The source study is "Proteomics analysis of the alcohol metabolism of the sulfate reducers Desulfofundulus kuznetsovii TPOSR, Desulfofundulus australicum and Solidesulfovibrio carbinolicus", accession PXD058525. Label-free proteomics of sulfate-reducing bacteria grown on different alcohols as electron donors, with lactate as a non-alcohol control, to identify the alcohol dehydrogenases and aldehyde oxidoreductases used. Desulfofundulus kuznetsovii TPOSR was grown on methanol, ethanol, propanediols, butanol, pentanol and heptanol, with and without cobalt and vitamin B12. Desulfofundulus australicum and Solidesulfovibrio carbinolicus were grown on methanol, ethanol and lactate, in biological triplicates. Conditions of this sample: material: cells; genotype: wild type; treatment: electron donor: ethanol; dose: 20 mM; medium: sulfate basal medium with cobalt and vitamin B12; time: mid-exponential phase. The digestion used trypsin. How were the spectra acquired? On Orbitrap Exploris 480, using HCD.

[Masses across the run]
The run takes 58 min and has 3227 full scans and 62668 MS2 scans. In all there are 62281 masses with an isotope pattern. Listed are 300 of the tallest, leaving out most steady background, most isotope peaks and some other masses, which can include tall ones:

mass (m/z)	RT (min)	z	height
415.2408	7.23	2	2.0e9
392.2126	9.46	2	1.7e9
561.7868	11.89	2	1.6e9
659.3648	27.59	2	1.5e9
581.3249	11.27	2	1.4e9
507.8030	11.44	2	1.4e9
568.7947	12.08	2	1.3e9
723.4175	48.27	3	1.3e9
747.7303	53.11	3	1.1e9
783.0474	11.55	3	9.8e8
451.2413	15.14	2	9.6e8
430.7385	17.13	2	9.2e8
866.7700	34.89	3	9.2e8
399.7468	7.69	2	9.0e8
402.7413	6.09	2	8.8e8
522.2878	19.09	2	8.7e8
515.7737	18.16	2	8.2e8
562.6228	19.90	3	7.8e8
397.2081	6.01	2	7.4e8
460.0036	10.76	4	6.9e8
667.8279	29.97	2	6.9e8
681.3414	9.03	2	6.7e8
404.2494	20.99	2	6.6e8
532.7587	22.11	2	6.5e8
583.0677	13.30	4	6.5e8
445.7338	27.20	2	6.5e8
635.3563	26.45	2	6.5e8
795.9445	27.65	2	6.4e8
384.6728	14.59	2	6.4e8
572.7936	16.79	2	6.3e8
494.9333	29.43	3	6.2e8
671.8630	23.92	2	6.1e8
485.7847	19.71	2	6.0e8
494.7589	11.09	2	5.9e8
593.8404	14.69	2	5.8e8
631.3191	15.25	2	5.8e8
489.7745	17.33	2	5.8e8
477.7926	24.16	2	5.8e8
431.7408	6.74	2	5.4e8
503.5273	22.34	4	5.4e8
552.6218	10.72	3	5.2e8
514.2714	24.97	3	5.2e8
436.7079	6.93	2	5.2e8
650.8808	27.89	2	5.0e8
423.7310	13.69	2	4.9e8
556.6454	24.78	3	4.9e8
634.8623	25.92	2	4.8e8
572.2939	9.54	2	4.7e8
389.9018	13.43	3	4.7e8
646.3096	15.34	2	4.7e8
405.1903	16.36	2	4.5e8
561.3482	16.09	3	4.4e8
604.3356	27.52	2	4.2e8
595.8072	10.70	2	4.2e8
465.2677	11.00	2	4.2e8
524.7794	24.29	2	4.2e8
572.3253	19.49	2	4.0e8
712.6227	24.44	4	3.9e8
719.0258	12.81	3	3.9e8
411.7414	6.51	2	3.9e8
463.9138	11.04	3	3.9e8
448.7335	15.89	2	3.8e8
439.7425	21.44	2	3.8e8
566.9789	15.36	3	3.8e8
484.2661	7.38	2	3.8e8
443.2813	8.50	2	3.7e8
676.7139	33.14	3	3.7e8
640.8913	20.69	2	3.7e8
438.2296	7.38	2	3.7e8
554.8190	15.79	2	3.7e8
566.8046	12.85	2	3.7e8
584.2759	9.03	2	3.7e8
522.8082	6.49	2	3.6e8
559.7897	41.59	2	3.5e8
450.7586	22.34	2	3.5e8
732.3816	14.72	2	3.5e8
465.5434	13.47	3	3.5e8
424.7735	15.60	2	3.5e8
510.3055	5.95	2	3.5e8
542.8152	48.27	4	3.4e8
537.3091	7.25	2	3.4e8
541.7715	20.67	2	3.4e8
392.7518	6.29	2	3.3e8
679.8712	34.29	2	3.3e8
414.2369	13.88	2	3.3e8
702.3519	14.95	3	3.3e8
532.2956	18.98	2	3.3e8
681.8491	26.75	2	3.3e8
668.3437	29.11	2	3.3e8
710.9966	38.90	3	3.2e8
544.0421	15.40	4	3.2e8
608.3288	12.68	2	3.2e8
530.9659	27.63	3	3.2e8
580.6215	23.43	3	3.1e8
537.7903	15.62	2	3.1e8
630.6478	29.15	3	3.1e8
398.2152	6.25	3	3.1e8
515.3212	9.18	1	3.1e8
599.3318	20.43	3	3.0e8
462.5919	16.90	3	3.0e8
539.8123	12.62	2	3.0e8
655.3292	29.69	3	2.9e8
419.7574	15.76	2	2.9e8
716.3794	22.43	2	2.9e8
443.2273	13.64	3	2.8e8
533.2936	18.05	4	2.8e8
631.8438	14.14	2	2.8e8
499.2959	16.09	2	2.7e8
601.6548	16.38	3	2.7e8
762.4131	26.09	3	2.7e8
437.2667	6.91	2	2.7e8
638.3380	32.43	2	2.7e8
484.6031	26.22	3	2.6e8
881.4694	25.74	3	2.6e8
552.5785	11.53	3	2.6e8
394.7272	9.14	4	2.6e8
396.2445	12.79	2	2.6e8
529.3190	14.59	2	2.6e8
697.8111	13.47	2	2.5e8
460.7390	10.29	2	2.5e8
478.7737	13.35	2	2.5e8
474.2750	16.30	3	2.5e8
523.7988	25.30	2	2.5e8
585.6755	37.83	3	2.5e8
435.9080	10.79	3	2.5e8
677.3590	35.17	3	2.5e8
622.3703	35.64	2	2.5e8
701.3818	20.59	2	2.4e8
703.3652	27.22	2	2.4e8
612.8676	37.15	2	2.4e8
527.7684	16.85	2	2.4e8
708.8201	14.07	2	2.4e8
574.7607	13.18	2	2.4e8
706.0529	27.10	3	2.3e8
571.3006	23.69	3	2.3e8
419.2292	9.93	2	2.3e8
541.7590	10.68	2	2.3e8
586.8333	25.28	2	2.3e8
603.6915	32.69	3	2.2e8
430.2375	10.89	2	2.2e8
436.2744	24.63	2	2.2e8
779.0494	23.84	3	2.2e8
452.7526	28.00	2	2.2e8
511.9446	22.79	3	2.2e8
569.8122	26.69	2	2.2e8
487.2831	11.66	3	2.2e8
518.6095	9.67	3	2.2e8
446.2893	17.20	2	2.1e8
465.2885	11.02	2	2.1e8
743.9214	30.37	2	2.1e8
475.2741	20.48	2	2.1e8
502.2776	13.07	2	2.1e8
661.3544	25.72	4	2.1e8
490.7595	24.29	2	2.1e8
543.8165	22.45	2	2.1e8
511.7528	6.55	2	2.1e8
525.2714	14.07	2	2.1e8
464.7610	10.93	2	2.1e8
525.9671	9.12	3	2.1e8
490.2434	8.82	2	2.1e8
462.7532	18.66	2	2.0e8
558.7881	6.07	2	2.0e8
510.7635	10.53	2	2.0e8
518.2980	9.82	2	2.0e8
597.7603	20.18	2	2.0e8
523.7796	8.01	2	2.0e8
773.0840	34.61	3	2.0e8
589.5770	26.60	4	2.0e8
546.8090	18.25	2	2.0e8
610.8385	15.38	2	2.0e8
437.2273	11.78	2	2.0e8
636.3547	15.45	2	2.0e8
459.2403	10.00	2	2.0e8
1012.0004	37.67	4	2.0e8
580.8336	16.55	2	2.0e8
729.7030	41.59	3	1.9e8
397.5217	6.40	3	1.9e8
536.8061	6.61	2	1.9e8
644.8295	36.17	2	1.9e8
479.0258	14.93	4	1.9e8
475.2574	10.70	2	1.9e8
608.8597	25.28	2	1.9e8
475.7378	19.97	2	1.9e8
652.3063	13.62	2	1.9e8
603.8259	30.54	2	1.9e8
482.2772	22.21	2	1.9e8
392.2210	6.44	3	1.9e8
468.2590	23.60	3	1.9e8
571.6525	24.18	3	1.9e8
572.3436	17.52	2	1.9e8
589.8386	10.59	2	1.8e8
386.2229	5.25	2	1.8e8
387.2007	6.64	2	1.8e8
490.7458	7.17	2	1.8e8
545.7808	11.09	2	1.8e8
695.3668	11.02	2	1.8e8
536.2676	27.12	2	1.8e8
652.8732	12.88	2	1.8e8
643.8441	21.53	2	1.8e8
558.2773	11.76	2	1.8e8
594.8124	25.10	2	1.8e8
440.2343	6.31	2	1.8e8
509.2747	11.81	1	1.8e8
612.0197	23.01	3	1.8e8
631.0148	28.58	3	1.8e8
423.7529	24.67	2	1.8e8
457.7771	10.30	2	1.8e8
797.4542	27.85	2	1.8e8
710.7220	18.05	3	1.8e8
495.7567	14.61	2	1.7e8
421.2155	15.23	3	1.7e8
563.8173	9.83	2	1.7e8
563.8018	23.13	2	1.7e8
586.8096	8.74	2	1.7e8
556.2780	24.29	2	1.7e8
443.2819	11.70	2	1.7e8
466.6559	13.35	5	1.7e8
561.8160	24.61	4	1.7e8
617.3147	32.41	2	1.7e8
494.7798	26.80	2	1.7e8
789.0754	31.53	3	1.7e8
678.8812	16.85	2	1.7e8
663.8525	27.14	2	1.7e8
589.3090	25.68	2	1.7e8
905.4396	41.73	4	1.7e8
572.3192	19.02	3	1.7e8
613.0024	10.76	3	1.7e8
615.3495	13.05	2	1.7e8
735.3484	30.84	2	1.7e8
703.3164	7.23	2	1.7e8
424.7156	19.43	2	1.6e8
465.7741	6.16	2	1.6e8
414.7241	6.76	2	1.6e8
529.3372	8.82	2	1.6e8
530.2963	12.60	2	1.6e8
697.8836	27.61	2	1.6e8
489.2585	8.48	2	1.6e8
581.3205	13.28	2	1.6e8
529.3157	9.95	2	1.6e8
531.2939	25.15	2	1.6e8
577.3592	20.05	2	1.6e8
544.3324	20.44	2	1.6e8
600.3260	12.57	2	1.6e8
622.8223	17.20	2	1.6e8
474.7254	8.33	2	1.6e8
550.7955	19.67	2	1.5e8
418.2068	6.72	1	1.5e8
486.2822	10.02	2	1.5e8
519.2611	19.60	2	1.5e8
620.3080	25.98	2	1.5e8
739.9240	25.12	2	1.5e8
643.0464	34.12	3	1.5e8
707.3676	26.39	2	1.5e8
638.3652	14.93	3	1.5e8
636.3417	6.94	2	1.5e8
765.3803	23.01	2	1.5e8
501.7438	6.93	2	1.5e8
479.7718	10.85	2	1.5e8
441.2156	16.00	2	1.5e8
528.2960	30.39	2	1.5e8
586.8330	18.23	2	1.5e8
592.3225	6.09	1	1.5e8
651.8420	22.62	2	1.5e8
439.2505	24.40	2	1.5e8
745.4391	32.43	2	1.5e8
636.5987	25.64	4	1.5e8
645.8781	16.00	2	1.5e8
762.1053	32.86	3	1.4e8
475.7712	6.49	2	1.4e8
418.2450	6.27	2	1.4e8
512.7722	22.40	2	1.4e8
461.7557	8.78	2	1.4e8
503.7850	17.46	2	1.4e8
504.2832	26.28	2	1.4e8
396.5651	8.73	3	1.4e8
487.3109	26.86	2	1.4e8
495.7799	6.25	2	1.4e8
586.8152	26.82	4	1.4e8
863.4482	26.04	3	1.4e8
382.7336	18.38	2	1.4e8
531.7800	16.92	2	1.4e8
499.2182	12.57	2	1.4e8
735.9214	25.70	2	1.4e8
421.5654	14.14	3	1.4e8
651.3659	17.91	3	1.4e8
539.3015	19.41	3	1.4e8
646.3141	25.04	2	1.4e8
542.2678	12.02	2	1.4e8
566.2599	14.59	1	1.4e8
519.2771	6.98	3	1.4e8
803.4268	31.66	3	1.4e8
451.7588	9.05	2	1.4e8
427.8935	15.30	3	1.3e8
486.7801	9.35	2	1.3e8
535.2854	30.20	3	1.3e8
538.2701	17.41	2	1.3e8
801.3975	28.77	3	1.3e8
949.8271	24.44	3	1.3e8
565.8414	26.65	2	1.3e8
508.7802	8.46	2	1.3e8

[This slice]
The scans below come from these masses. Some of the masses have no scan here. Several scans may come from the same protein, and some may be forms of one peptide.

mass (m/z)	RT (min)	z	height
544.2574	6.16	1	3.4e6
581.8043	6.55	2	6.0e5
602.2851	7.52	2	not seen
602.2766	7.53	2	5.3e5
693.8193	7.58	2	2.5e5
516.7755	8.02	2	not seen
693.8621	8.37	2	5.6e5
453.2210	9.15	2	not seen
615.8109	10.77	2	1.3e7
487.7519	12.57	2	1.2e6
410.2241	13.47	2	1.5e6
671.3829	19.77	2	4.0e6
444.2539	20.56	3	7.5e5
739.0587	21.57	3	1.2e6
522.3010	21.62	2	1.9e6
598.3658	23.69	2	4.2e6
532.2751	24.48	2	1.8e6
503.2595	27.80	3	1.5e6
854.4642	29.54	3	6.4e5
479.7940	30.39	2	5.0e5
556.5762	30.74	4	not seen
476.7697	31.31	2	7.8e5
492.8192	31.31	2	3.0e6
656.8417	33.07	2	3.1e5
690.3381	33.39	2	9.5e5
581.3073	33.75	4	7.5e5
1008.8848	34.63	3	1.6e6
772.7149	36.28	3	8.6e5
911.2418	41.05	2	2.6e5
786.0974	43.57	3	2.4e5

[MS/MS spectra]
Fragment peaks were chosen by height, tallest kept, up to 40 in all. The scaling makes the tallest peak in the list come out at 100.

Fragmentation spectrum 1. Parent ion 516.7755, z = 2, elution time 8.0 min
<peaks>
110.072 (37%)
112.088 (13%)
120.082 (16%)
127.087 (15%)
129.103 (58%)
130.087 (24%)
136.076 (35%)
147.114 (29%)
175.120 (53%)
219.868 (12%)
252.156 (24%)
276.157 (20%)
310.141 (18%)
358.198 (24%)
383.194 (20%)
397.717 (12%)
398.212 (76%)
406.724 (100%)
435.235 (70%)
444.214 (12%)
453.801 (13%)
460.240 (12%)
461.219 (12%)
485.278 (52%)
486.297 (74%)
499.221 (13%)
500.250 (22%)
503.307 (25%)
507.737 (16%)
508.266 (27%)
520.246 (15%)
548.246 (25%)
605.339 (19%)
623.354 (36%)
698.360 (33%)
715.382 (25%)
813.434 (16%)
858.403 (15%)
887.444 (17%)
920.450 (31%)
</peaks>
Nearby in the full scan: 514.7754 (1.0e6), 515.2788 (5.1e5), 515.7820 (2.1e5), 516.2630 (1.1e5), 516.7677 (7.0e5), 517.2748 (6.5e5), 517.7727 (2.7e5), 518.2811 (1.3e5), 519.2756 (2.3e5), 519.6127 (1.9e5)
Possible peptides: not identified

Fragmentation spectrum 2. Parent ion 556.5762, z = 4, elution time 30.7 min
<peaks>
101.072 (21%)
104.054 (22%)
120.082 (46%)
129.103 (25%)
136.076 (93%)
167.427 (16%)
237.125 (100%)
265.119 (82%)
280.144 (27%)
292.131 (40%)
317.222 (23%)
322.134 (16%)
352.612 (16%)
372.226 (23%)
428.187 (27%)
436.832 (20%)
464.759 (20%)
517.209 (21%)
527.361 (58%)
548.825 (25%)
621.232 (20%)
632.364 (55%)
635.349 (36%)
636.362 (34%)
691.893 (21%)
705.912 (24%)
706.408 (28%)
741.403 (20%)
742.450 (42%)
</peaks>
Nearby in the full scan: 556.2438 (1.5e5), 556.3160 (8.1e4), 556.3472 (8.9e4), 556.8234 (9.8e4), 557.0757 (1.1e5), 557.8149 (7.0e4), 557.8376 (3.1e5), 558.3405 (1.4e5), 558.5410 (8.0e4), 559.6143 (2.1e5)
Possible peptides:
- AAHILLPLHEPAFASGAPIGLK - strong, 90%
Protein: MBL fold metallo-hydrolase (C3Y92_07650, A0A4P6I084, Solidesulfovibrio carbinolicus)
Peak annotations:
- 317.222: y3
- 527.361: y5
- 742.450: y8
- 280.144: b3
- 632.364: b12^2
- 705.912: b13^2
- 636.362: b19^3
- 129.103: y1-H2O
- 120.082: F immonium
- 706.408: b13^2 13C

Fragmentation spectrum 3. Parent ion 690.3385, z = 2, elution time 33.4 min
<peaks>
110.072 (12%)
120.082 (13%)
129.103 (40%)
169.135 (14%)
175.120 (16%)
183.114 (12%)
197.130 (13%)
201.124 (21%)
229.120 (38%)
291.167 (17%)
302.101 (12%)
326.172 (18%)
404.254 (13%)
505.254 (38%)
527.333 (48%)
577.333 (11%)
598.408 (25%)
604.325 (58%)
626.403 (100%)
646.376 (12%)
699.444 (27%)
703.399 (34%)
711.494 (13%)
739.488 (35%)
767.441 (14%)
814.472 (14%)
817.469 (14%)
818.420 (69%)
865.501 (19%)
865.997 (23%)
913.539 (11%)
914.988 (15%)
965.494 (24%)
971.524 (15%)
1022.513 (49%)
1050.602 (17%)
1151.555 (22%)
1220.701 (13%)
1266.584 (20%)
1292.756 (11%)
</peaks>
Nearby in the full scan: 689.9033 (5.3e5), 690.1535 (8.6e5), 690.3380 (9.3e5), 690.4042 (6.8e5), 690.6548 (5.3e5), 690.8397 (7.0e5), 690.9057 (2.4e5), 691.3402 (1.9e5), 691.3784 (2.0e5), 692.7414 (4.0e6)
Possible peptides:
- LDEGFDVVSGWR - very strong, 99%
Protein: Glycosyltransferase (C3Y92_01735, A0A4P6HXP2, Solidesulfovibrio carbinolicus)
Peak annotations:
- 175.120: y1
- 505.254: y4
- 604.325: y5
- 703.399: y6
- 818.420: y7
- 965.494: y8
- 1022.513: y9
- 1151.555: y10
- 1266.584: y11
- 229.120: b2
- 201.124: a2
- 302.101: int(DEG)
- 120.082: F immonium
Further peaks fit a co-eluting peptide: RVTGIVINSSPVEIAGLHVDPVVLGSK [z=4] - y3 291.167, y4 404.254, b5 527.333, b6 626.403, y7 699.444, b7 739.488, y8 814.472, y9 913.539, y10 1050.602, y12 1220.701

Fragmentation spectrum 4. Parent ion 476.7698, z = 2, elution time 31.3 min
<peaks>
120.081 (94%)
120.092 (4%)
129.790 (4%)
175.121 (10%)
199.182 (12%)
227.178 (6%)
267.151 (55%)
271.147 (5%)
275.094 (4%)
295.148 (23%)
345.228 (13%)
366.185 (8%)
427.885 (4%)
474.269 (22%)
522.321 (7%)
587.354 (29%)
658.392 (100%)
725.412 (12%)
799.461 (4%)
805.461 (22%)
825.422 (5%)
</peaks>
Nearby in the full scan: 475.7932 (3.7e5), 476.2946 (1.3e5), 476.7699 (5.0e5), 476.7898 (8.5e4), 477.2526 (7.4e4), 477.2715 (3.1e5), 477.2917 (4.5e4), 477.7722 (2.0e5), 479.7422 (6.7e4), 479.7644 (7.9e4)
Possible peptides:
- FFAIEGLR - very strong, 99%
Protein: NarL family transcriptional regulator (C3Y92_16665, A0A4P6HNF1, Solidesulfovibrio carbinolicus)
Peak annotations:
- 175.121: y1
- 345.228: y3
- 474.269: y4
- 587.354: y5
- 658.392: y6
- 805.461: y7
- 295.148: b2
- 366.185: b3
- 267.151: a2
- 120.081: F immonium

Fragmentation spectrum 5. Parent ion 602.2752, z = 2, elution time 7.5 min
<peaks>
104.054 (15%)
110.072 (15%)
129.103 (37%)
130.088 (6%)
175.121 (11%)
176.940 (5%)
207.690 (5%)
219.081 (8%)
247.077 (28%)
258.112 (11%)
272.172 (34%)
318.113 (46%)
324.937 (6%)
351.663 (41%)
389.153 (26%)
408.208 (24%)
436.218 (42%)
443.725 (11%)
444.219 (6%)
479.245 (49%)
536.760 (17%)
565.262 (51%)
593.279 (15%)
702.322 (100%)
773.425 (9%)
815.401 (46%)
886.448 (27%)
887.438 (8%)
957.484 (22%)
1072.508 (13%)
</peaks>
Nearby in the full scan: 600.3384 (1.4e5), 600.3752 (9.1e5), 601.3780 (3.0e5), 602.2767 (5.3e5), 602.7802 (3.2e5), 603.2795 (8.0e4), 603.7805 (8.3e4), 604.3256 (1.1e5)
Possible peptides:
- MDAALHESSSR - strong, 90%
Protein: Transcriptional repressor (C3Y92_12415, A0A4P6HLB1, Solidesulfovibrio carbinolicus)
Peak annotations:
- 175.121: y1
- 436.218: y4
- 565.262: y5
- 702.322: y6
- 351.663: y6^2
- 815.401: y7
- 408.208: y7^2
- 886.448: y8
- 443.725: y8^2
- 957.484: y9
- 479.245: y9^2
- 1072.508: y10
- 536.760: y10^2
- 247.077: b2
- 318.113: b3
- 389.153: b4
- 219.081: a2
- 593.279: precursor-H2O^2
- 258.112: int(DAA)
- 104.054: M immonium
- 110.072: H immonium

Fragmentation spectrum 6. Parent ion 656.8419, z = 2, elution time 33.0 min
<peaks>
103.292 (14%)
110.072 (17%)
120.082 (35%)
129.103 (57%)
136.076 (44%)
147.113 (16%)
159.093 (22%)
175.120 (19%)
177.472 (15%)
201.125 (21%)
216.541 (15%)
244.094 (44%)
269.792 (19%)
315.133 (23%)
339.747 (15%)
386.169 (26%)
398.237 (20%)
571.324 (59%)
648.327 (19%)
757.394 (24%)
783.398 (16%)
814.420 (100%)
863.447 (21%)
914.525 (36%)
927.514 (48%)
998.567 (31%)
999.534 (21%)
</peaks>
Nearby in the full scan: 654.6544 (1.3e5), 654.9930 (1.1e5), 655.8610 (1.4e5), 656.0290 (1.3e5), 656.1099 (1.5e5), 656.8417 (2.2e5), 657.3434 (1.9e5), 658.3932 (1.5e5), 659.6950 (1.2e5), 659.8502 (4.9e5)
Possible peptides:
- DGAAALGWPELGR - very strong, 99%
Protein: 5-methylthioadenosine/S-adenosylhomocysteine deaminase (mtaD, A0A4P6HMG0, Solidesulfovibrio carbinolicus)
Peak annotations:
- 175.120: y1
- 571.324: y5
- 757.394: y6
- 814.420: y7
- 927.514: y8
- 244.094: b3
- 315.133: b4
- 386.169: b5
- 648.327: precursor-NH3^2
- 159.093: W immonium

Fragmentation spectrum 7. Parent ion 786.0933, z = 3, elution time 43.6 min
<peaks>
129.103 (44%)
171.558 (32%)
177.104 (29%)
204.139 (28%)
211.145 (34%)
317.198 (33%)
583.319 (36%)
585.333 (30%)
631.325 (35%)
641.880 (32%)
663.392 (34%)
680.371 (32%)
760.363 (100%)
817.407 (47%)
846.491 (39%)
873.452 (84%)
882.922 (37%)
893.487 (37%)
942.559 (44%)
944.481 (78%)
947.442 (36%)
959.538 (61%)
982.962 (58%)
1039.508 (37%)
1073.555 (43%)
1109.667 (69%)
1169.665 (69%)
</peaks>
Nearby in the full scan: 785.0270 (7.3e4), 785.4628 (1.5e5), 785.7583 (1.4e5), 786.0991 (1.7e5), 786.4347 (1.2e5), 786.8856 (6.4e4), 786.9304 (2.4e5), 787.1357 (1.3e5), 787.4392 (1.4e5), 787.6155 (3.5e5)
Possible peptides:
- LFRELVNSPLLEALEQADAAR picked at isotope +1 - strong, 90%
Protein: precorrin-2 dehydrogenase (C3Y92_13355, A0A4P6HM96, Solidesulfovibrio carbinolicus)
Peak annotations:
- 317.198: y3
- 631.325: y6
- 760.363: y7
- 873.452: y8
- 944.481: y9
- 959.538: b8
- 1169.665: b10
- 585.333: b10^2
- 641.880: b11^2
- 211.145: int(PL)

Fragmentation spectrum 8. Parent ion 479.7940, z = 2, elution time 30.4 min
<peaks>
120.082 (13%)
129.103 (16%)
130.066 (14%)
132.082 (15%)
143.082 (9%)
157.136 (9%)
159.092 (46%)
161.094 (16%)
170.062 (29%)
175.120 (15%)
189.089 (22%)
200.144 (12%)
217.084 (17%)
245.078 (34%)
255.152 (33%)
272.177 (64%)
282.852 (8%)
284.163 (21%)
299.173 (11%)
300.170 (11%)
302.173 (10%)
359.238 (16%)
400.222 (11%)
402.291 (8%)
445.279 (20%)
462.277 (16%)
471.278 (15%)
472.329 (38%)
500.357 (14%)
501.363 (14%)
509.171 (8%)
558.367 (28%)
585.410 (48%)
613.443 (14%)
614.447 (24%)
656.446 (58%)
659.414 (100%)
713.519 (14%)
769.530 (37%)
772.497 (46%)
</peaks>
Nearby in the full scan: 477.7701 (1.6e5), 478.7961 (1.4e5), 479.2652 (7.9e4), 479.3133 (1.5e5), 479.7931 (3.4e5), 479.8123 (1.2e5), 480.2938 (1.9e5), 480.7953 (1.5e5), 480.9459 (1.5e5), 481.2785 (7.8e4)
Possible peptides:
- WLTLGQIK - very strong, 98%
Protein: NarL family transcriptional regulator (C3Y92_16665, A0A4P6HNF1, Solidesulfovibrio carbinolicus)
Peak annotations:
- 445.279: y4
- 558.367: y5
- 659.414: y6
- 772.497: y7
- 300.170: b2
- 129.103: y1-H2O
- 272.177: a2
- 471.278: precursor-NH3^2
- 299.173: int(LGQ)
- 400.222: int(TLGQ)
- 159.092: W immonium
Further peaks fit a co-eluting peptide: STLALILAR [z=2] - y1 175.120, b2 189.089, b3 302.173, y4 472.329, y5 585.410, y6 656.446, y7 769.530

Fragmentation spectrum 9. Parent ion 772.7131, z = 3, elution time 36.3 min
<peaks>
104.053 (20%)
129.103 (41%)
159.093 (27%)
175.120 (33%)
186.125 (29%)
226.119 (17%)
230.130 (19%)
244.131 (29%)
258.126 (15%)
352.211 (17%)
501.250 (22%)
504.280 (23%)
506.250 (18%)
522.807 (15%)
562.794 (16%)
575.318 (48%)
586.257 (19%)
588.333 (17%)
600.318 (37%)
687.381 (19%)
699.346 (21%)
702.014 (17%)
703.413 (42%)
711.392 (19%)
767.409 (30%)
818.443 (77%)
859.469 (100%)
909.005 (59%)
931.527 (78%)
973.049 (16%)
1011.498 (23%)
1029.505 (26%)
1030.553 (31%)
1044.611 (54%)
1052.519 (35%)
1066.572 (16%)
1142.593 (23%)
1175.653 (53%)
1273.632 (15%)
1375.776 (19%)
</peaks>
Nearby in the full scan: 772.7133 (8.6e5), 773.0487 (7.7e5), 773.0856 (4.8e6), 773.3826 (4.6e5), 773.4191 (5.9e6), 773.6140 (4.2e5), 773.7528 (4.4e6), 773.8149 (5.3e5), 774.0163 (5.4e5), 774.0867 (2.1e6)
Possible peptides: no reliable match
Seems to contain ions of: WADKVGGDISIMLLDKASLER [z=3] - y1 175.120, b2 258.126, y4 504.280, y5 575.318, b5 600.318, y6 703.413, y8 931.527, b10 1029.505, y9 1044.611, y10 1175.653, b12 1273.632

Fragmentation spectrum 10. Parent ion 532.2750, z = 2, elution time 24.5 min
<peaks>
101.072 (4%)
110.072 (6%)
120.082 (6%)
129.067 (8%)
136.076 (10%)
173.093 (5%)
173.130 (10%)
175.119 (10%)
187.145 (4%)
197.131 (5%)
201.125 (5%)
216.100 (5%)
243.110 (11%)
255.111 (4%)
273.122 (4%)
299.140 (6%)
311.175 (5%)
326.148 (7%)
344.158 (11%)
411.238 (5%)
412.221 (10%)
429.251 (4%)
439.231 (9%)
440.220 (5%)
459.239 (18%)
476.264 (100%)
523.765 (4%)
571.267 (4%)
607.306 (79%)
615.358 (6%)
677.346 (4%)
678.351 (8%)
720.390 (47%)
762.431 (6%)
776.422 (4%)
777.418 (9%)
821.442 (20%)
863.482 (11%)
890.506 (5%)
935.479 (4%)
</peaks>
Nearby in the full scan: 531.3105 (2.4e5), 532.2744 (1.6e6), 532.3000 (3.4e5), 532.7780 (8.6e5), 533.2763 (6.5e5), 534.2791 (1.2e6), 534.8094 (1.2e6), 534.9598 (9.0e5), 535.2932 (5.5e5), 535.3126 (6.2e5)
Possible peptides:
- AGNTLMPGFR - very strong, 99%
Protein: Transcriptional regulator MraZ (mraZ, A0A4P6HNF9, Solidesulfovibrio carbinolicus)
Peak annotations:
- 175.119: y1
- 476.264: y4
- 607.306: y5
- 720.390: y6
- 821.442: y7
- 935.479: y8
- 129.067: b2
- 243.110: b3
- 344.158: b4
- 459.239: y4-NH3
- 326.148: b4-H2O
- 439.231: b5-H2O
- 440.220: b5-NH3
- 101.072: a2
- 523.765: precursor-NH3^2
- 216.100: int(NT)
- 255.111: int(GNT-H2O)
- 273.122: int(GNT)
- 120.082: F immonium

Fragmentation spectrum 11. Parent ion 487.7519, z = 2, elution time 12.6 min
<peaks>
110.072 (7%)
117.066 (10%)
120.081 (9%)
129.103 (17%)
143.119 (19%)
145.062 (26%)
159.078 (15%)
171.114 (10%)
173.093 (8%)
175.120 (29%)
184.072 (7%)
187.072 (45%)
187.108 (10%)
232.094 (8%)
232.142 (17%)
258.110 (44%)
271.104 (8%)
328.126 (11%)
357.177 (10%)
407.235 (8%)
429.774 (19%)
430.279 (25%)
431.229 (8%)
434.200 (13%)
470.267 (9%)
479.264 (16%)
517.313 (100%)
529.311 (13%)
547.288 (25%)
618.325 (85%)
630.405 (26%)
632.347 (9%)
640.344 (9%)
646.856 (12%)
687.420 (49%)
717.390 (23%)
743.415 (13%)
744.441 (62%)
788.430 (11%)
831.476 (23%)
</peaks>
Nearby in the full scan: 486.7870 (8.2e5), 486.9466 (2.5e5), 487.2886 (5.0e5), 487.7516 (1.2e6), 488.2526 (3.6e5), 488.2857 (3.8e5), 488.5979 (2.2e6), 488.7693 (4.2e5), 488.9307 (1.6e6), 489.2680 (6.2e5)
Possible peptides:
- DAAVAISDGR - very strong, 99%
Protein: 5-methylthioadenosine/S-adenosylhomocysteine deaminase (mtaD, A0A4P6HMG0, Solidesulfovibrio carbinolicus)
Peak annotations:
- 175.120: y1
- 232.142: y2
- 434.200: y4
- 547.288: y5
- 618.325: y6
- 717.390: y7
- 788.430: y8
- 187.072: b2
- 258.110: b3
- 357.177: b4
- 159.078: a2

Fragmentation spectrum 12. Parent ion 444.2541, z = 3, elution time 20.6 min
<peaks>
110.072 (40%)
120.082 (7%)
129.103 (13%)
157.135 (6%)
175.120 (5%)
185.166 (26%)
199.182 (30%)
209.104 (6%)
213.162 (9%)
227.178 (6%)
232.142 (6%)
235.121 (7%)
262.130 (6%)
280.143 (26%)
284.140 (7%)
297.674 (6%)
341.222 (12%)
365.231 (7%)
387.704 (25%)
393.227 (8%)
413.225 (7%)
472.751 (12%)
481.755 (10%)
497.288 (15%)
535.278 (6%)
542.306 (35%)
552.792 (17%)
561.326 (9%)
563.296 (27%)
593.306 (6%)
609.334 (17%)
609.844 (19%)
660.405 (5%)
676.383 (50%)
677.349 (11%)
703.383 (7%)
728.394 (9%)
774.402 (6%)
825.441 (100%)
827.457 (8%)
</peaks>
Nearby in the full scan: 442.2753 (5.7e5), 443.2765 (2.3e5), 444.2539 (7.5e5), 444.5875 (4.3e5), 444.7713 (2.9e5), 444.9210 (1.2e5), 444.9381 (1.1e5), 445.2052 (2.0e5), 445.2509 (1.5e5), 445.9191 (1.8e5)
Possible peptides:
- LLAAHPWPGNVR - very strong, 99%
Protein: Sigma-54-dependent Fis family transcriptional regulator (C3Y92_11790, A0A4P6HML0, Solidesulfovibrio carbinolicus)
Peak annotations:
- 175.120: y1
- 542.306: y5
- 728.394: y6
- 825.441: y7
- 413.225: y7^2
- 481.755: y8^2
- 552.792: y10^2
- 609.334: y11^2
- 227.178: b2
- 199.182: a2
- 209.104: int(AH)
- 235.121: int(HP)
- 280.143: int(AAH)
- 284.140: int(PW)
- 393.227: int(LAAH)
- 110.072: H immonium

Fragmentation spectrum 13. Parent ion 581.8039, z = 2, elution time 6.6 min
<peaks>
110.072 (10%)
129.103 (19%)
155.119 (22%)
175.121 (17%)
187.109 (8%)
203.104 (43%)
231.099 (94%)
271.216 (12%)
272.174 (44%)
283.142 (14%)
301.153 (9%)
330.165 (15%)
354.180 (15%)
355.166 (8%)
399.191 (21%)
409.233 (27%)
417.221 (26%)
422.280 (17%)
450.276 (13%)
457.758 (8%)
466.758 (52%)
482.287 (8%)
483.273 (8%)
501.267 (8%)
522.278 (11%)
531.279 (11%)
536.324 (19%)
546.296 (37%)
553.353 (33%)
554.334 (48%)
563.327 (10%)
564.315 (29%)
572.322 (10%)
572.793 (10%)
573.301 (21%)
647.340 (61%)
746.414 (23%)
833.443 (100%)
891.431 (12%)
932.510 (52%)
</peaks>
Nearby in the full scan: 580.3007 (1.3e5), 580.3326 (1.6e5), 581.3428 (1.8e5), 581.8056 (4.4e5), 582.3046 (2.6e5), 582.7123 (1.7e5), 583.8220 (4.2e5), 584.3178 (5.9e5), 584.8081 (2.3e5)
Possible peptides:
- TEVSVTHHPR - very strong, 99%
Protein: Glycosyltransferase (C3Y92_01735, A0A4P6HXP2, Solidesulfovibrio carbinolicus)
Peak annotations:
- 175.121: y1
- 272.174: y2
- 409.233: y3
- 546.296: y4
- 647.340: y5
- 746.414: y6
- 833.443: y7
- 417.221: y7^2
- 932.510: y8
- 466.758: y8^2
- 531.279: y9^2
- 231.099: b2
- 330.165: b3
- 891.431: b8
- 457.758: y8-H2O^2
- 522.278: y9-H2O^2
- 399.191: b4-H2O
- 203.104: a2
- 572.793: precursor-H2O^2
- 187.109: int(VS)
- 110.072: H immonium

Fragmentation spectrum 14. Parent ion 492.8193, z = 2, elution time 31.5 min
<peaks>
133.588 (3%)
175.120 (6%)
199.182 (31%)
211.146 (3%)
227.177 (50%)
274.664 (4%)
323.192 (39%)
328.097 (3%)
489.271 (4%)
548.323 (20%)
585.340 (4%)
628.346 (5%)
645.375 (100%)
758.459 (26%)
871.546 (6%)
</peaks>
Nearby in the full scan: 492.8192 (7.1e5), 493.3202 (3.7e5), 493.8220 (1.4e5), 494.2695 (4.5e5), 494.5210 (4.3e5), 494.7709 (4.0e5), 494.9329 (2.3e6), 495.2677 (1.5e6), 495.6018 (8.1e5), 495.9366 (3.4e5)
Possible peptides:
- ILIPPYLR - very strong, 99%
Protein: Transcriptional regulator MraZ (mraZ, A0A4P6HNF9, Solidesulfovibrio carbinolicus)
Peak annotations:
- 175.120: y1
- 548.323: y4
- 274.664: y4^2
- 645.375: y5
- 323.192: y5^2
- 758.459: y6
- 871.546: y7
- 227.177: b2
- 628.346: y5-NH3
- 199.182: a2
- 211.146: int(IP)

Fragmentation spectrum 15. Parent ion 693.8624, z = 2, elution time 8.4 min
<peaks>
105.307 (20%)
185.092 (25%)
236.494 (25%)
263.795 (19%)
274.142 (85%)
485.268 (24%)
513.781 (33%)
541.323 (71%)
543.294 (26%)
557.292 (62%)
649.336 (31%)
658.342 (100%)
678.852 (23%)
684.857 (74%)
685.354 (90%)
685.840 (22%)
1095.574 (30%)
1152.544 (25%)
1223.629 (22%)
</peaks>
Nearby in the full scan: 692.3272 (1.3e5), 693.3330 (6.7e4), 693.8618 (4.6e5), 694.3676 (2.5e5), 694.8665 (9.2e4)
Possible peptides:
- RRLDSGNVAGSPSA - strong, 90%
Protein: Sodium:proton exchanger (C3Y92_06080, A0A4V0YQM6, Solidesulfovibrio carbinolicus)
Peak annotations:
- 274.142: y3
- 541.323: b4
- 485.268: b9^2
- 513.781: b10^2
- 557.292: b11^2
- 649.336: b13^2
- 1095.574: b11-H2O
- 684.857: precursor-H2O^2
- 685.354: precursor-NH3^2
- 185.092: int(SP)

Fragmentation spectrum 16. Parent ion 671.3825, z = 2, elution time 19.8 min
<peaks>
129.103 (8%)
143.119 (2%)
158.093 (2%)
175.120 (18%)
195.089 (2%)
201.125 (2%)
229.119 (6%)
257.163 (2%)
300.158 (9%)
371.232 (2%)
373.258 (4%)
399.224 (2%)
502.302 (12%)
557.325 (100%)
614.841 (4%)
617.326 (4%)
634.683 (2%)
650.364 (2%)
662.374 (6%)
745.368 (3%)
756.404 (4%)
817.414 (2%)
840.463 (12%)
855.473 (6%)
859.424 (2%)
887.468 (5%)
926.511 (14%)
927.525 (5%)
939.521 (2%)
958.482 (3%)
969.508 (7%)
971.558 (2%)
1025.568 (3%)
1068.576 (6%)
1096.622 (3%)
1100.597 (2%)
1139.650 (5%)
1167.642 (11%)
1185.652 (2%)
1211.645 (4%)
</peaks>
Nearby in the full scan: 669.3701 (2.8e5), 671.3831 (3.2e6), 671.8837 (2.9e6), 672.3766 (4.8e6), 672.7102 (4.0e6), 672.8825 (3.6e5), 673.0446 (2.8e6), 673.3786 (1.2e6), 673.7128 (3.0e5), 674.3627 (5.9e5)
Possible peptides:
- IDAVAVRDEVVR - very strong, 99%
Protein: Glycosyltransferase (C3Y92_01735, A0A4P6HXP2, Solidesulfovibrio carbinolicus)
Peak annotations:
- 175.120: y1
- 373.258: y3
- 502.302: y4
- 617.326: y5
- 557.325: y10^2
- 614.841: y11^2
- 229.119: b2
- 300.158: b3
- 399.224: b4
- 840.463: b8
- 969.508: b9
- 1068.576: b10
- 1167.642: b11
- 158.093: y1-NH3
- 257.163: y2-NH3
- 756.404: y6-NH3
- 855.473: y7-NH3
- 926.511: y8-NH3
- 1096.622: y10-NH3
- 1211.645: y11-NH3
- 201.125: a2
- 371.232: a4
- 1139.650: a11
- 662.374: precursor-H2O^2

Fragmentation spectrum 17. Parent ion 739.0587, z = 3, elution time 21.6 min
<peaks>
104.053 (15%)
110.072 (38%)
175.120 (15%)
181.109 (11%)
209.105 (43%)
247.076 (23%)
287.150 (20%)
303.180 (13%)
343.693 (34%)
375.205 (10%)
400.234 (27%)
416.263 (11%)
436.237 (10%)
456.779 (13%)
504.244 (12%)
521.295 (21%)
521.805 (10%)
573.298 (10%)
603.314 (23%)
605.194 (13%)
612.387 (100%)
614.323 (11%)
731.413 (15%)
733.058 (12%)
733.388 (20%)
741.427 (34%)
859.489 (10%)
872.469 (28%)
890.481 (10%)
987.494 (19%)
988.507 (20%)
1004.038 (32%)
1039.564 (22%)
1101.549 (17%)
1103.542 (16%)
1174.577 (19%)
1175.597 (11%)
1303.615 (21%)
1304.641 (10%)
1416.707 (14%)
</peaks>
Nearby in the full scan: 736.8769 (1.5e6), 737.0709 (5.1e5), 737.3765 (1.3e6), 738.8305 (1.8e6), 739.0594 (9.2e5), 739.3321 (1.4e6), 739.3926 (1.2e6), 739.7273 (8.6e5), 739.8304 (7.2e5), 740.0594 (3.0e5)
Possible peptides:
- HAGVAHLLLEADEQKVEAER - very strong, 99%
Protein: Sodium:proton exchanger (C3Y92_06080, A0A4V0YQM6, Solidesulfovibrio carbinolicus)
Peak annotations:
- 175.120: y1
- 375.205: y3
- 504.244: y4
- 603.314: y5
- 731.413: y6
- 988.507: y8
- 1103.542: y9
- 1174.577: y10
- 1303.615: y11
- 1416.707: y12
- 890.481: y15^2
- 1004.038: y18^2
- 1039.564: y19^2
- 209.105: b2
- 436.237: b5
- 573.298: b6
- 287.150: b6^2
- 343.693: b7^2
- 400.234: b8^2
- 456.779: b9^2
- 521.295: b10^2
- 614.323: b12^2
- 181.109: a2
- 733.058: precursor-H2O^3
- 733.388: precursor-NH3^3
- 110.072: H immonium
Further peaks fit a co-eluting peptide: MDENDMEPVIQR [z=2] - b2 247.076, y2 303.180, y3 416.263, b5 605.194, y5 612.387, y6 741.427, y7 872.469, y8 987.494, y9 1101.549

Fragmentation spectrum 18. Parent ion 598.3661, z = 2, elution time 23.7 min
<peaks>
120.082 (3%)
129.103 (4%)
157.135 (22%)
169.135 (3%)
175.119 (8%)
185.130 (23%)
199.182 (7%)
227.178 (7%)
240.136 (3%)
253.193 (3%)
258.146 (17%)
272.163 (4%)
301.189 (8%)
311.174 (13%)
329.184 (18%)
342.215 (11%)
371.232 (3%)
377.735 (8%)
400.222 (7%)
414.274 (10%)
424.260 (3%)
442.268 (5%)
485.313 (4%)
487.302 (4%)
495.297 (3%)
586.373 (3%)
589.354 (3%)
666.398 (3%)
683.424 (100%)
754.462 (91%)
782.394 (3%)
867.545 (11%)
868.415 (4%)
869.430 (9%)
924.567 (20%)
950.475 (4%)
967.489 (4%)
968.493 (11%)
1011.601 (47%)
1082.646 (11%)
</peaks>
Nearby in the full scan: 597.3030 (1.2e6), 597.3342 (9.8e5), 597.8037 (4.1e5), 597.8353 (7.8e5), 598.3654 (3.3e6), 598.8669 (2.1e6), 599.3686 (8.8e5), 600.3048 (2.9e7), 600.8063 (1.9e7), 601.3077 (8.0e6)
Possible peptides:
- LASGIAPVQALR - very strong, 99%
Protein: 5-methylthioadenosine/S-adenosylhomocysteine deaminase (mtaD, A0A4P6HMG0, Solidesulfovibrio carbinolicus)
Peak annotations:
- 175.119: y1
- 487.302: y4
- 586.373: y5
- 683.424: y6
- 342.215: y6^2
- 754.462: y7
- 377.735: y7^2
- 867.545: y8
- 924.567: y9
- 1011.601: y10
- 1082.646: y11
- 185.130: b2
- 272.163: b3
- 329.184: b4
- 442.268: b5
- 666.398: y6-NH3
- 311.174: b4-H2O
- 424.260: b5-H2O
- 495.297: b6-H2O
- 157.135: a2
- 301.189: a4
- 414.274: a5
- 589.354: precursor-H2O^2
- 240.136: int(SGI-H2O)
- 258.146: int(SGI)

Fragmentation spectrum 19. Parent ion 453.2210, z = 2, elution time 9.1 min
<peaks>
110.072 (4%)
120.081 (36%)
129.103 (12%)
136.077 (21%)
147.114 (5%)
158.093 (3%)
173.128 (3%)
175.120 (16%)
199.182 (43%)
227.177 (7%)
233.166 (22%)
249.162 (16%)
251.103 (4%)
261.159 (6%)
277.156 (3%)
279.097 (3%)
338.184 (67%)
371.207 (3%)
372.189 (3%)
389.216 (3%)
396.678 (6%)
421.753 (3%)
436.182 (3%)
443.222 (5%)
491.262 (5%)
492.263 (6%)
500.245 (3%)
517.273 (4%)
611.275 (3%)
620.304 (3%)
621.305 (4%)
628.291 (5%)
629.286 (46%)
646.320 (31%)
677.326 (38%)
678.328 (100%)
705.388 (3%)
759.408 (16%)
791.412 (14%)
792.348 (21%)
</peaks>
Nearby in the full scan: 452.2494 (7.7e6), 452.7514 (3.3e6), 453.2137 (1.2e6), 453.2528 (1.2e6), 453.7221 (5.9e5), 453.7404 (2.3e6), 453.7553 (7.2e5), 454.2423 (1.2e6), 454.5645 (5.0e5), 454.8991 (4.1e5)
Possible peptides:
- LYGEMHR - strong, 90%
Protein: Glycosyltransferase (C3Y92_01735, A0A4P6HXP2, Solidesulfovibrio carbinolicus)
Peak annotations:
- 175.120: y1
- 443.222: y3
- 629.286: y5
- 792.348: y6
- 396.678: y6^2
- 277.156: b2
- 158.093: y1-NH3
- 611.275: y5-H2O
- 249.162: a2
- 110.072: H immonium
- 136.077: Y immonium

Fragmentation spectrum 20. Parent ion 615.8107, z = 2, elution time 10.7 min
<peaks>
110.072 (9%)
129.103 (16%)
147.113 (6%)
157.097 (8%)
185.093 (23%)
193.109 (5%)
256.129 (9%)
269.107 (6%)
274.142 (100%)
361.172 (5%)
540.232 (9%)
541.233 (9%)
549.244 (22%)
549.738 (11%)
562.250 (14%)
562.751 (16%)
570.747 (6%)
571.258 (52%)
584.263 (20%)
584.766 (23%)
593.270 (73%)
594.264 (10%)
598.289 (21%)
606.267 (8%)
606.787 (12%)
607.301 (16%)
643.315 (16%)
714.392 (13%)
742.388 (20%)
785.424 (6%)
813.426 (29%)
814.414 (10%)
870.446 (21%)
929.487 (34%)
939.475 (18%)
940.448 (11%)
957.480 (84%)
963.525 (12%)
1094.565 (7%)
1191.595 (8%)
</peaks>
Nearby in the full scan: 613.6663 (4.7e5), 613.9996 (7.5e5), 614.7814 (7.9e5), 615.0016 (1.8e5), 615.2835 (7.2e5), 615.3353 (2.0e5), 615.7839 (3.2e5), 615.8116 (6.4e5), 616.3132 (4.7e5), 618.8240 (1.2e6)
Possible peptides:
- RLDSGNVAGSPSA - strong, 90%
Protein: Sodium:proton exchanger (C3Y92_06080, A0A4V0YQM6, Solidesulfovibrio carbinolicus)
Peak annotations:
- 274.142: y3
- 361.172: y4
- 643.315: b6
- 742.388: b7
- 813.426: b8
- 870.446: b9
- 957.480: b10
- 256.129: y3-H2O
- 939.475: b10-H2O
- 940.448: b10-NH3
- 714.392: a7
- 929.487: a10
- 607.301: precursor-NH3^2
- 157.097: int(SP-CO)
- 185.093: int(SP)

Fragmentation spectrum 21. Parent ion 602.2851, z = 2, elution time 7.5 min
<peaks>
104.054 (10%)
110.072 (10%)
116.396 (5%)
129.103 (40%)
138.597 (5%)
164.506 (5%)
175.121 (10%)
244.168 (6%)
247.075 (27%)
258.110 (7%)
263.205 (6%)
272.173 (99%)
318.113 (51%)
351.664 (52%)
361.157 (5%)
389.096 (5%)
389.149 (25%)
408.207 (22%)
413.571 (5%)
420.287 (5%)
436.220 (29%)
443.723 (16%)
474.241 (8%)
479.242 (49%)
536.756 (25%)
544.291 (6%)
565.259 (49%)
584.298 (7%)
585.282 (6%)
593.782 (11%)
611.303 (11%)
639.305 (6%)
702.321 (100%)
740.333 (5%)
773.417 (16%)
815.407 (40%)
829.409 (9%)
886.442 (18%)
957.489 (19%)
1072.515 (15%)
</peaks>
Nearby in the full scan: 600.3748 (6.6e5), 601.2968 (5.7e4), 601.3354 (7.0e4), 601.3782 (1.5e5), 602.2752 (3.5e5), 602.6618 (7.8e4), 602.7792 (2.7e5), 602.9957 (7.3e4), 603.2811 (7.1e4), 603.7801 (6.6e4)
The same precursor as scan 5 and at about the same time. Recurring here: scan 5's y7, y7^2, y8, y8^2, y9, y9^2, y10 and y10^2.
Possible peptides:
- MDAALHESSSR - strong, 90%
Protein: Transcriptional repressor (C3Y92_12415, A0A4P6HLB1, Solidesulfovibrio carbinolicus)
Peak annotations:
- 175.121: y1
- 436.220: y4
- 565.259: y5
- 702.321: y6
- 351.664: y6^2
- 815.407: y7
- 408.207: y7^2
- 886.442: y8
- 443.723: y8^2
- 957.489: y9
- 479.242: y9^2
- 1072.515: y10
- 536.756: y10^2
- 247.075: b2
- 318.113: b3
- 389.149: b4
- 639.305: b6
- 361.157: a4
- 611.303: a6
- 258.110: int(DAA)
- 104.054: M immonium
- 110.072: H immonium

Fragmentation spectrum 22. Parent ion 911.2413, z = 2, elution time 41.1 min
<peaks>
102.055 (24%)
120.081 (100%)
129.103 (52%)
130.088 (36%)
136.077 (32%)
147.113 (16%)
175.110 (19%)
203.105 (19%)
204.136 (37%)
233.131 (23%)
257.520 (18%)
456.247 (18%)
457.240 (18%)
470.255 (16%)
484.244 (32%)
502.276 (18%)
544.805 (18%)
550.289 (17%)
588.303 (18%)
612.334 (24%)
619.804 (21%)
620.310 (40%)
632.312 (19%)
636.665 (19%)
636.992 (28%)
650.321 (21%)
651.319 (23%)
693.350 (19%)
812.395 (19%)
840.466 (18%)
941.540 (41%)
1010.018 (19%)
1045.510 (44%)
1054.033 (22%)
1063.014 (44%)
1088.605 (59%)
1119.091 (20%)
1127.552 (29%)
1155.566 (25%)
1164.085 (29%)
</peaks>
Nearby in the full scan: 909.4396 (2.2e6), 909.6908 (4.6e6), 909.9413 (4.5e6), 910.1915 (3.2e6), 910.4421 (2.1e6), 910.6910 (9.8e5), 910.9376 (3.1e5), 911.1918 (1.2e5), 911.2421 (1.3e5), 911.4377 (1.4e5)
Possible peptides: unassigned

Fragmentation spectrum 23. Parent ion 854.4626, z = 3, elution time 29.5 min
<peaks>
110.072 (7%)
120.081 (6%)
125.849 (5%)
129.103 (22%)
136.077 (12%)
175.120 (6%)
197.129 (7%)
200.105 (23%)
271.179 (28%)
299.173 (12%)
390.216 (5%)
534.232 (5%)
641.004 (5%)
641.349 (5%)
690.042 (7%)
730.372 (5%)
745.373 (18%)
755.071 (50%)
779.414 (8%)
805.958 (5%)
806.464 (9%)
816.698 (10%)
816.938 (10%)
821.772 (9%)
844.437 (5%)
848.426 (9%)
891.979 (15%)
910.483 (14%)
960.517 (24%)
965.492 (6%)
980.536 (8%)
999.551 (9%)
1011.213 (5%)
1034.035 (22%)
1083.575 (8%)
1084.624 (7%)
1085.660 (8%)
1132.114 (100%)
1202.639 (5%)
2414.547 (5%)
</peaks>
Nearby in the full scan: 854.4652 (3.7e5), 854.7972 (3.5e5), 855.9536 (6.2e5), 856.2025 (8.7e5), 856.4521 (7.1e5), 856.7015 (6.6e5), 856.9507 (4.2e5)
Possible peptides:
- AAGVPVFHGDASRPDTLLAAGLAQAR - strong, 90%
Protein: Sodium:proton exchanger (C3Y92_06080, A0A4V0YQM6, Solidesulfovibrio carbinolicus)
Peak annotations:
- 175.120: y1
- 805.958: y16^2
- 891.979: y18^2
- 960.517: y19^2
- 1034.035: y20^2
- 1083.575: y21^2
- 1132.114: y22^2
- 200.105: b3
- 299.173: b4
- 779.414: b8
- 390.216: b8^2
- 730.372: b15-H2O^2
- 965.492: b20-NH3^2
- 271.179: a4
- 197.129: int(VP)
- 110.072: H immonium
- 120.081: F immonium
- 806.464: y16^2 13C

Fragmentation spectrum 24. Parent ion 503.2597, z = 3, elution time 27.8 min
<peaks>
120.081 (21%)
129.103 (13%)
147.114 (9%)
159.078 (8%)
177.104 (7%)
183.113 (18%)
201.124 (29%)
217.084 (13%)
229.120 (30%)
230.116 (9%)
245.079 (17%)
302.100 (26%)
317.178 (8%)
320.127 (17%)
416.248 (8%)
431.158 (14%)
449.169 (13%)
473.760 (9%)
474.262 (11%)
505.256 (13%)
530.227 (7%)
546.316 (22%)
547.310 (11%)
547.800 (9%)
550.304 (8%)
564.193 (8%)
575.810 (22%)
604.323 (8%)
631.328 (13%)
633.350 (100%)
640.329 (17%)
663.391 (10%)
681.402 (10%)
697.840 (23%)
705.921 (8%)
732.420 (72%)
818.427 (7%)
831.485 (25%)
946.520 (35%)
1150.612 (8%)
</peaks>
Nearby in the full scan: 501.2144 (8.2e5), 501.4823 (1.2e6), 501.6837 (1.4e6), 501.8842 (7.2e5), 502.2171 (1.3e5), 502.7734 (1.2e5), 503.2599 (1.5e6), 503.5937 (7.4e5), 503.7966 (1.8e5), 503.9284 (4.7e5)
Against scan 3, the neutral mass is about 128.09 Da heavier. Shared peaks include that scan's b2. Moved by the same mass: that scan's y4 to 633.350 (y5 here), y5 to 732.420 (y6 here), y6 to 831.485 (y7 here), y7 to 946.520 (y8 here), y9 to 1150.612 (y10 here).
Possible peptides:
- LDEGFDVVSGWRK - very strong, 99%
Protein: Glycosyltransferase (C3Y92_01735, A0A4P6HXP2, Solidesulfovibrio carbinolicus)
Peak annotations:
- 147.114: y1
- 546.316: y4
- 633.350: y5
- 317.178: y5^2
- 732.420: y6
- 831.485: y7
- 416.248: y7^2
- 946.520: y8
- 473.760: y8^2
- 1150.612: y10
- 575.810: y10^2
- 640.329: y11^2
- 697.840: y12^2
- 229.120: b2
- 129.103: y1-H2O
- 631.328: y11-H2O^2
- 201.124: a2
- 217.084: int(DE-CO)
- 245.079: int(DE)
- 302.100: int(DEG)
- 320.127: int(GFD)
- 449.169: int(DEGF)
- 120.081: F immonium

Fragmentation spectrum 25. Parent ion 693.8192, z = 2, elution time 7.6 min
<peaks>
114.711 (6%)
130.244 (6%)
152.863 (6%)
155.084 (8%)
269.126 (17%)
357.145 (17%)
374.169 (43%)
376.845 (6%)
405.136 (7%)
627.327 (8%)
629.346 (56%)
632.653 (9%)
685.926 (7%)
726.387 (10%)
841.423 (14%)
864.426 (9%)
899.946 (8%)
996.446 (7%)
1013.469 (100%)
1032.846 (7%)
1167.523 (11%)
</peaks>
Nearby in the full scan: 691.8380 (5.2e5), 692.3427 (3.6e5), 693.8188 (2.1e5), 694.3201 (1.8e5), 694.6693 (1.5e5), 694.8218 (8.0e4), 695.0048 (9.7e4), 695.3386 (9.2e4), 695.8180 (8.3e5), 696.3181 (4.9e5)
Possible peptides:
- SRPSGAAVDGDPGNS - strong, 90%
Protein: Transcriptional repressor (C3Y92_12415, A0A4P6HLB1, Solidesulfovibrio carbinolicus)
Peak annotations:
- 374.169: y4
- 627.327: b7
- 726.387: b8
- 841.423: b9
- 1013.469: b11
- 1167.523: b13
- 357.145: y4-NH3
- 996.446: b11-NH3
- 155.084: int(PG)
- 269.126: int(PGN)

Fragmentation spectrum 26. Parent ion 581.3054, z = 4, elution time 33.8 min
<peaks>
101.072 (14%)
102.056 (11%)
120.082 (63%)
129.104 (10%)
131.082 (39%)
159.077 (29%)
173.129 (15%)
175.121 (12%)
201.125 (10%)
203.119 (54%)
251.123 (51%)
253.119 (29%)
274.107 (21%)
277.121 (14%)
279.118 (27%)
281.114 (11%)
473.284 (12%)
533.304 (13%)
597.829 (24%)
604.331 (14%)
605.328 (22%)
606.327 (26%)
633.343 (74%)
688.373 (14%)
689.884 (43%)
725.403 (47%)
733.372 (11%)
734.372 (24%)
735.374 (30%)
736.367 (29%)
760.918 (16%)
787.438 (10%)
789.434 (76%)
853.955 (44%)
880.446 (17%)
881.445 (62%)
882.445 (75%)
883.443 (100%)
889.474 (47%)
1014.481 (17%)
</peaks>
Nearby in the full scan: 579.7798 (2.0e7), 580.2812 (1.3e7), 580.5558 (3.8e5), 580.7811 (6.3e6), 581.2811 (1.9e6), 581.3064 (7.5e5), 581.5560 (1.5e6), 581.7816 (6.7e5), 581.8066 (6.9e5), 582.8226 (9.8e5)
Possible peptides:
- SADASLAEGAALAEQLAGHDRLR - very strong, 99%
Protein: 5-methylthioadenosine/S-adenosylhomocysteine deaminase (mtaD, A0A4P6HMG0, Solidesulfovibrio carbinolicus)
Peak annotations:
- 175.121: y1
- 533.304: y9^2
- 597.829: y10^2
- 633.343: y11^2
- 689.884: y12^2
- 725.403: y13^2
- 760.918: y14^2
- 789.434: y15^2
- 853.955: y16^2
- 889.474: y17^2
- 159.077: b2
- 274.107: b3
- 882.445: b19^2
- 131.082: a2
- 173.129: int(SL-CO)
- 201.125: int(SL)
- 101.072: Q immonium
- 102.056: E immonium
Further peaks fit a co-eluting peptide: FMFEMANIR [z=2] - b2 279.118, y4 473.284, y5 604.331, y6 733.372, y7 880.446

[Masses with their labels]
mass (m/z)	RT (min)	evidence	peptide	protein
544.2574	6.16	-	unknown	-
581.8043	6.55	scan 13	TEVSVTHHPR	Glycosyltransferase (A0A4P6HXP2)
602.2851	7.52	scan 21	MDAALHESSSR	Transcriptional repressor (A0A4P6HLB1)
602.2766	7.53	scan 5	MDAALHESSSR	Transcriptional repressor (A0A4P6HLB1)
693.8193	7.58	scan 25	SRPSGAAVDGDPGNS	Transcriptional repressor (A0A4P6HLB1)
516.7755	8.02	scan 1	unknown	-
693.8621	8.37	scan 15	RRLDSGNVAGSPSA	Sodium:proton exchanger (A0A4V0YQM6)
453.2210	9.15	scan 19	LYGEMHR	Glycosyltransferase (A0A4P6HXP2)
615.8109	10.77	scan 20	RLDSGNVAGSPSA	Sodium:proton exchanger (A0A4V0YQM6)
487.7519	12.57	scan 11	DAAVAISDGR	mtaD
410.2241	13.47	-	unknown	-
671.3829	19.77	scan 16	IDAVAVRDEVVR	Glycosyltransferase (A0A4P6HXP2)
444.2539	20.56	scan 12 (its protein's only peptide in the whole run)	LLAAHPWPGNVR	Sigma-54-dependent Fis family transcriptional regulator (A0A4P6HML0) (rests on one peptide)
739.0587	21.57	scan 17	HAGVAHLLLEADEQKVEAER	Sodium:proton exchanger (A0A4V0YQM6)
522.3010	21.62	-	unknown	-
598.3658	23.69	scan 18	LASGIAPVQALR	mtaD
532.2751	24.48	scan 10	AGNTLMPGFR	mraZ
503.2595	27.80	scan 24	LDEGFDVVSGWRK	Glycosyltransferase (A0A4P6HXP2)
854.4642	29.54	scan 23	AAGVPVFHGDASRPDTLLAAGLAQAR	Sodium:proton exchanger (A0A4V0YQM6)
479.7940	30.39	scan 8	WLTLGQIK	NarL family transcriptional regulator (A0A4P6HNF1)
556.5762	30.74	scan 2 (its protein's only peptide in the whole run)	AAHILLPLHEPAFASGAPIGLK	MBL fold metallo-hydrolase (A0A4P6I084) (rests on one peptide)
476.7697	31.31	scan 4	FFAIEGLR	NarL family transcriptional regulator (A0A4P6HNF1)
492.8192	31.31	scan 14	ILIPPYLR	mraZ
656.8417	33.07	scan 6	DGAAALGWPELGR	mtaD
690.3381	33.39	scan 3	LDEGFDVVSGWR	Glycosyltransferase (A0A4P6HXP2)
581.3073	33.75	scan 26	SADASLAEGAALAEQLAGHDRLR	mtaD
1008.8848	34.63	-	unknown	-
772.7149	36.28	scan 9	unknown	-
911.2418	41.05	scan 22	unknown	-
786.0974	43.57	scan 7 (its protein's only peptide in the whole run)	LFRELVNSPLLEALEQADAAR picked at isotope +1	precorrin-2 dehydrogenase (A0A4P6HM96) (rests on one peptide)

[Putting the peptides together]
- Scans 3, 13, 16, 19 and 24: 5 peptides of Glycosyltransferase (C3Y92_01735, A0A4P6HXP2, Solidesulfovibrio carbinolicus). These scans cover residues 53-64, 111-123, 171-177 and 191-200 of its 317 residues.
- Scans 4 and 8: 2 peptides of NarL family transcriptional regulator (C3Y92_16665, A0A4P6HNF1, Solidesulfovibrio carbinolicus). These scans cover residues 68-75 and 199-206 of its 472 residues.
- Scans 5, 21 and 25: 2 peptides of Transcriptional repressor (C3Y92_12415, A0A4P6HLB1, Solidesulfovibrio carbinolicus). These scans cover residues 1-11 and 147-161 of its 161 residues.
- Scans 6, 11, 18 and 26: 4 peptides of 5-methylthioadenosine/S-adenosylhomocysteine deaminase (mtaD, A0A4P6HMG0, Solidesulfovibrio carbinolicus). These scans cover residues 31-40, 168-190, 289-300 and 354-366 of its 442 residues.
- Scans 10 and 14: 2 peptides of Transcriptional regulator MraZ (mraZ, A0A4P6HNF9, Solidesulfovibrio carbinolicus). These scans cover residues 62-71 and 92-99 of its 152 residues.
- Scans 15, 17, 20 and 23: 4 peptides of Sodium:proton exchanger (C3Y92_06080, A0A4V0YQM6, Solidesulfovibrio carbinolicus). These scans cover residues 429-474 and 558-571 of its 571 residues.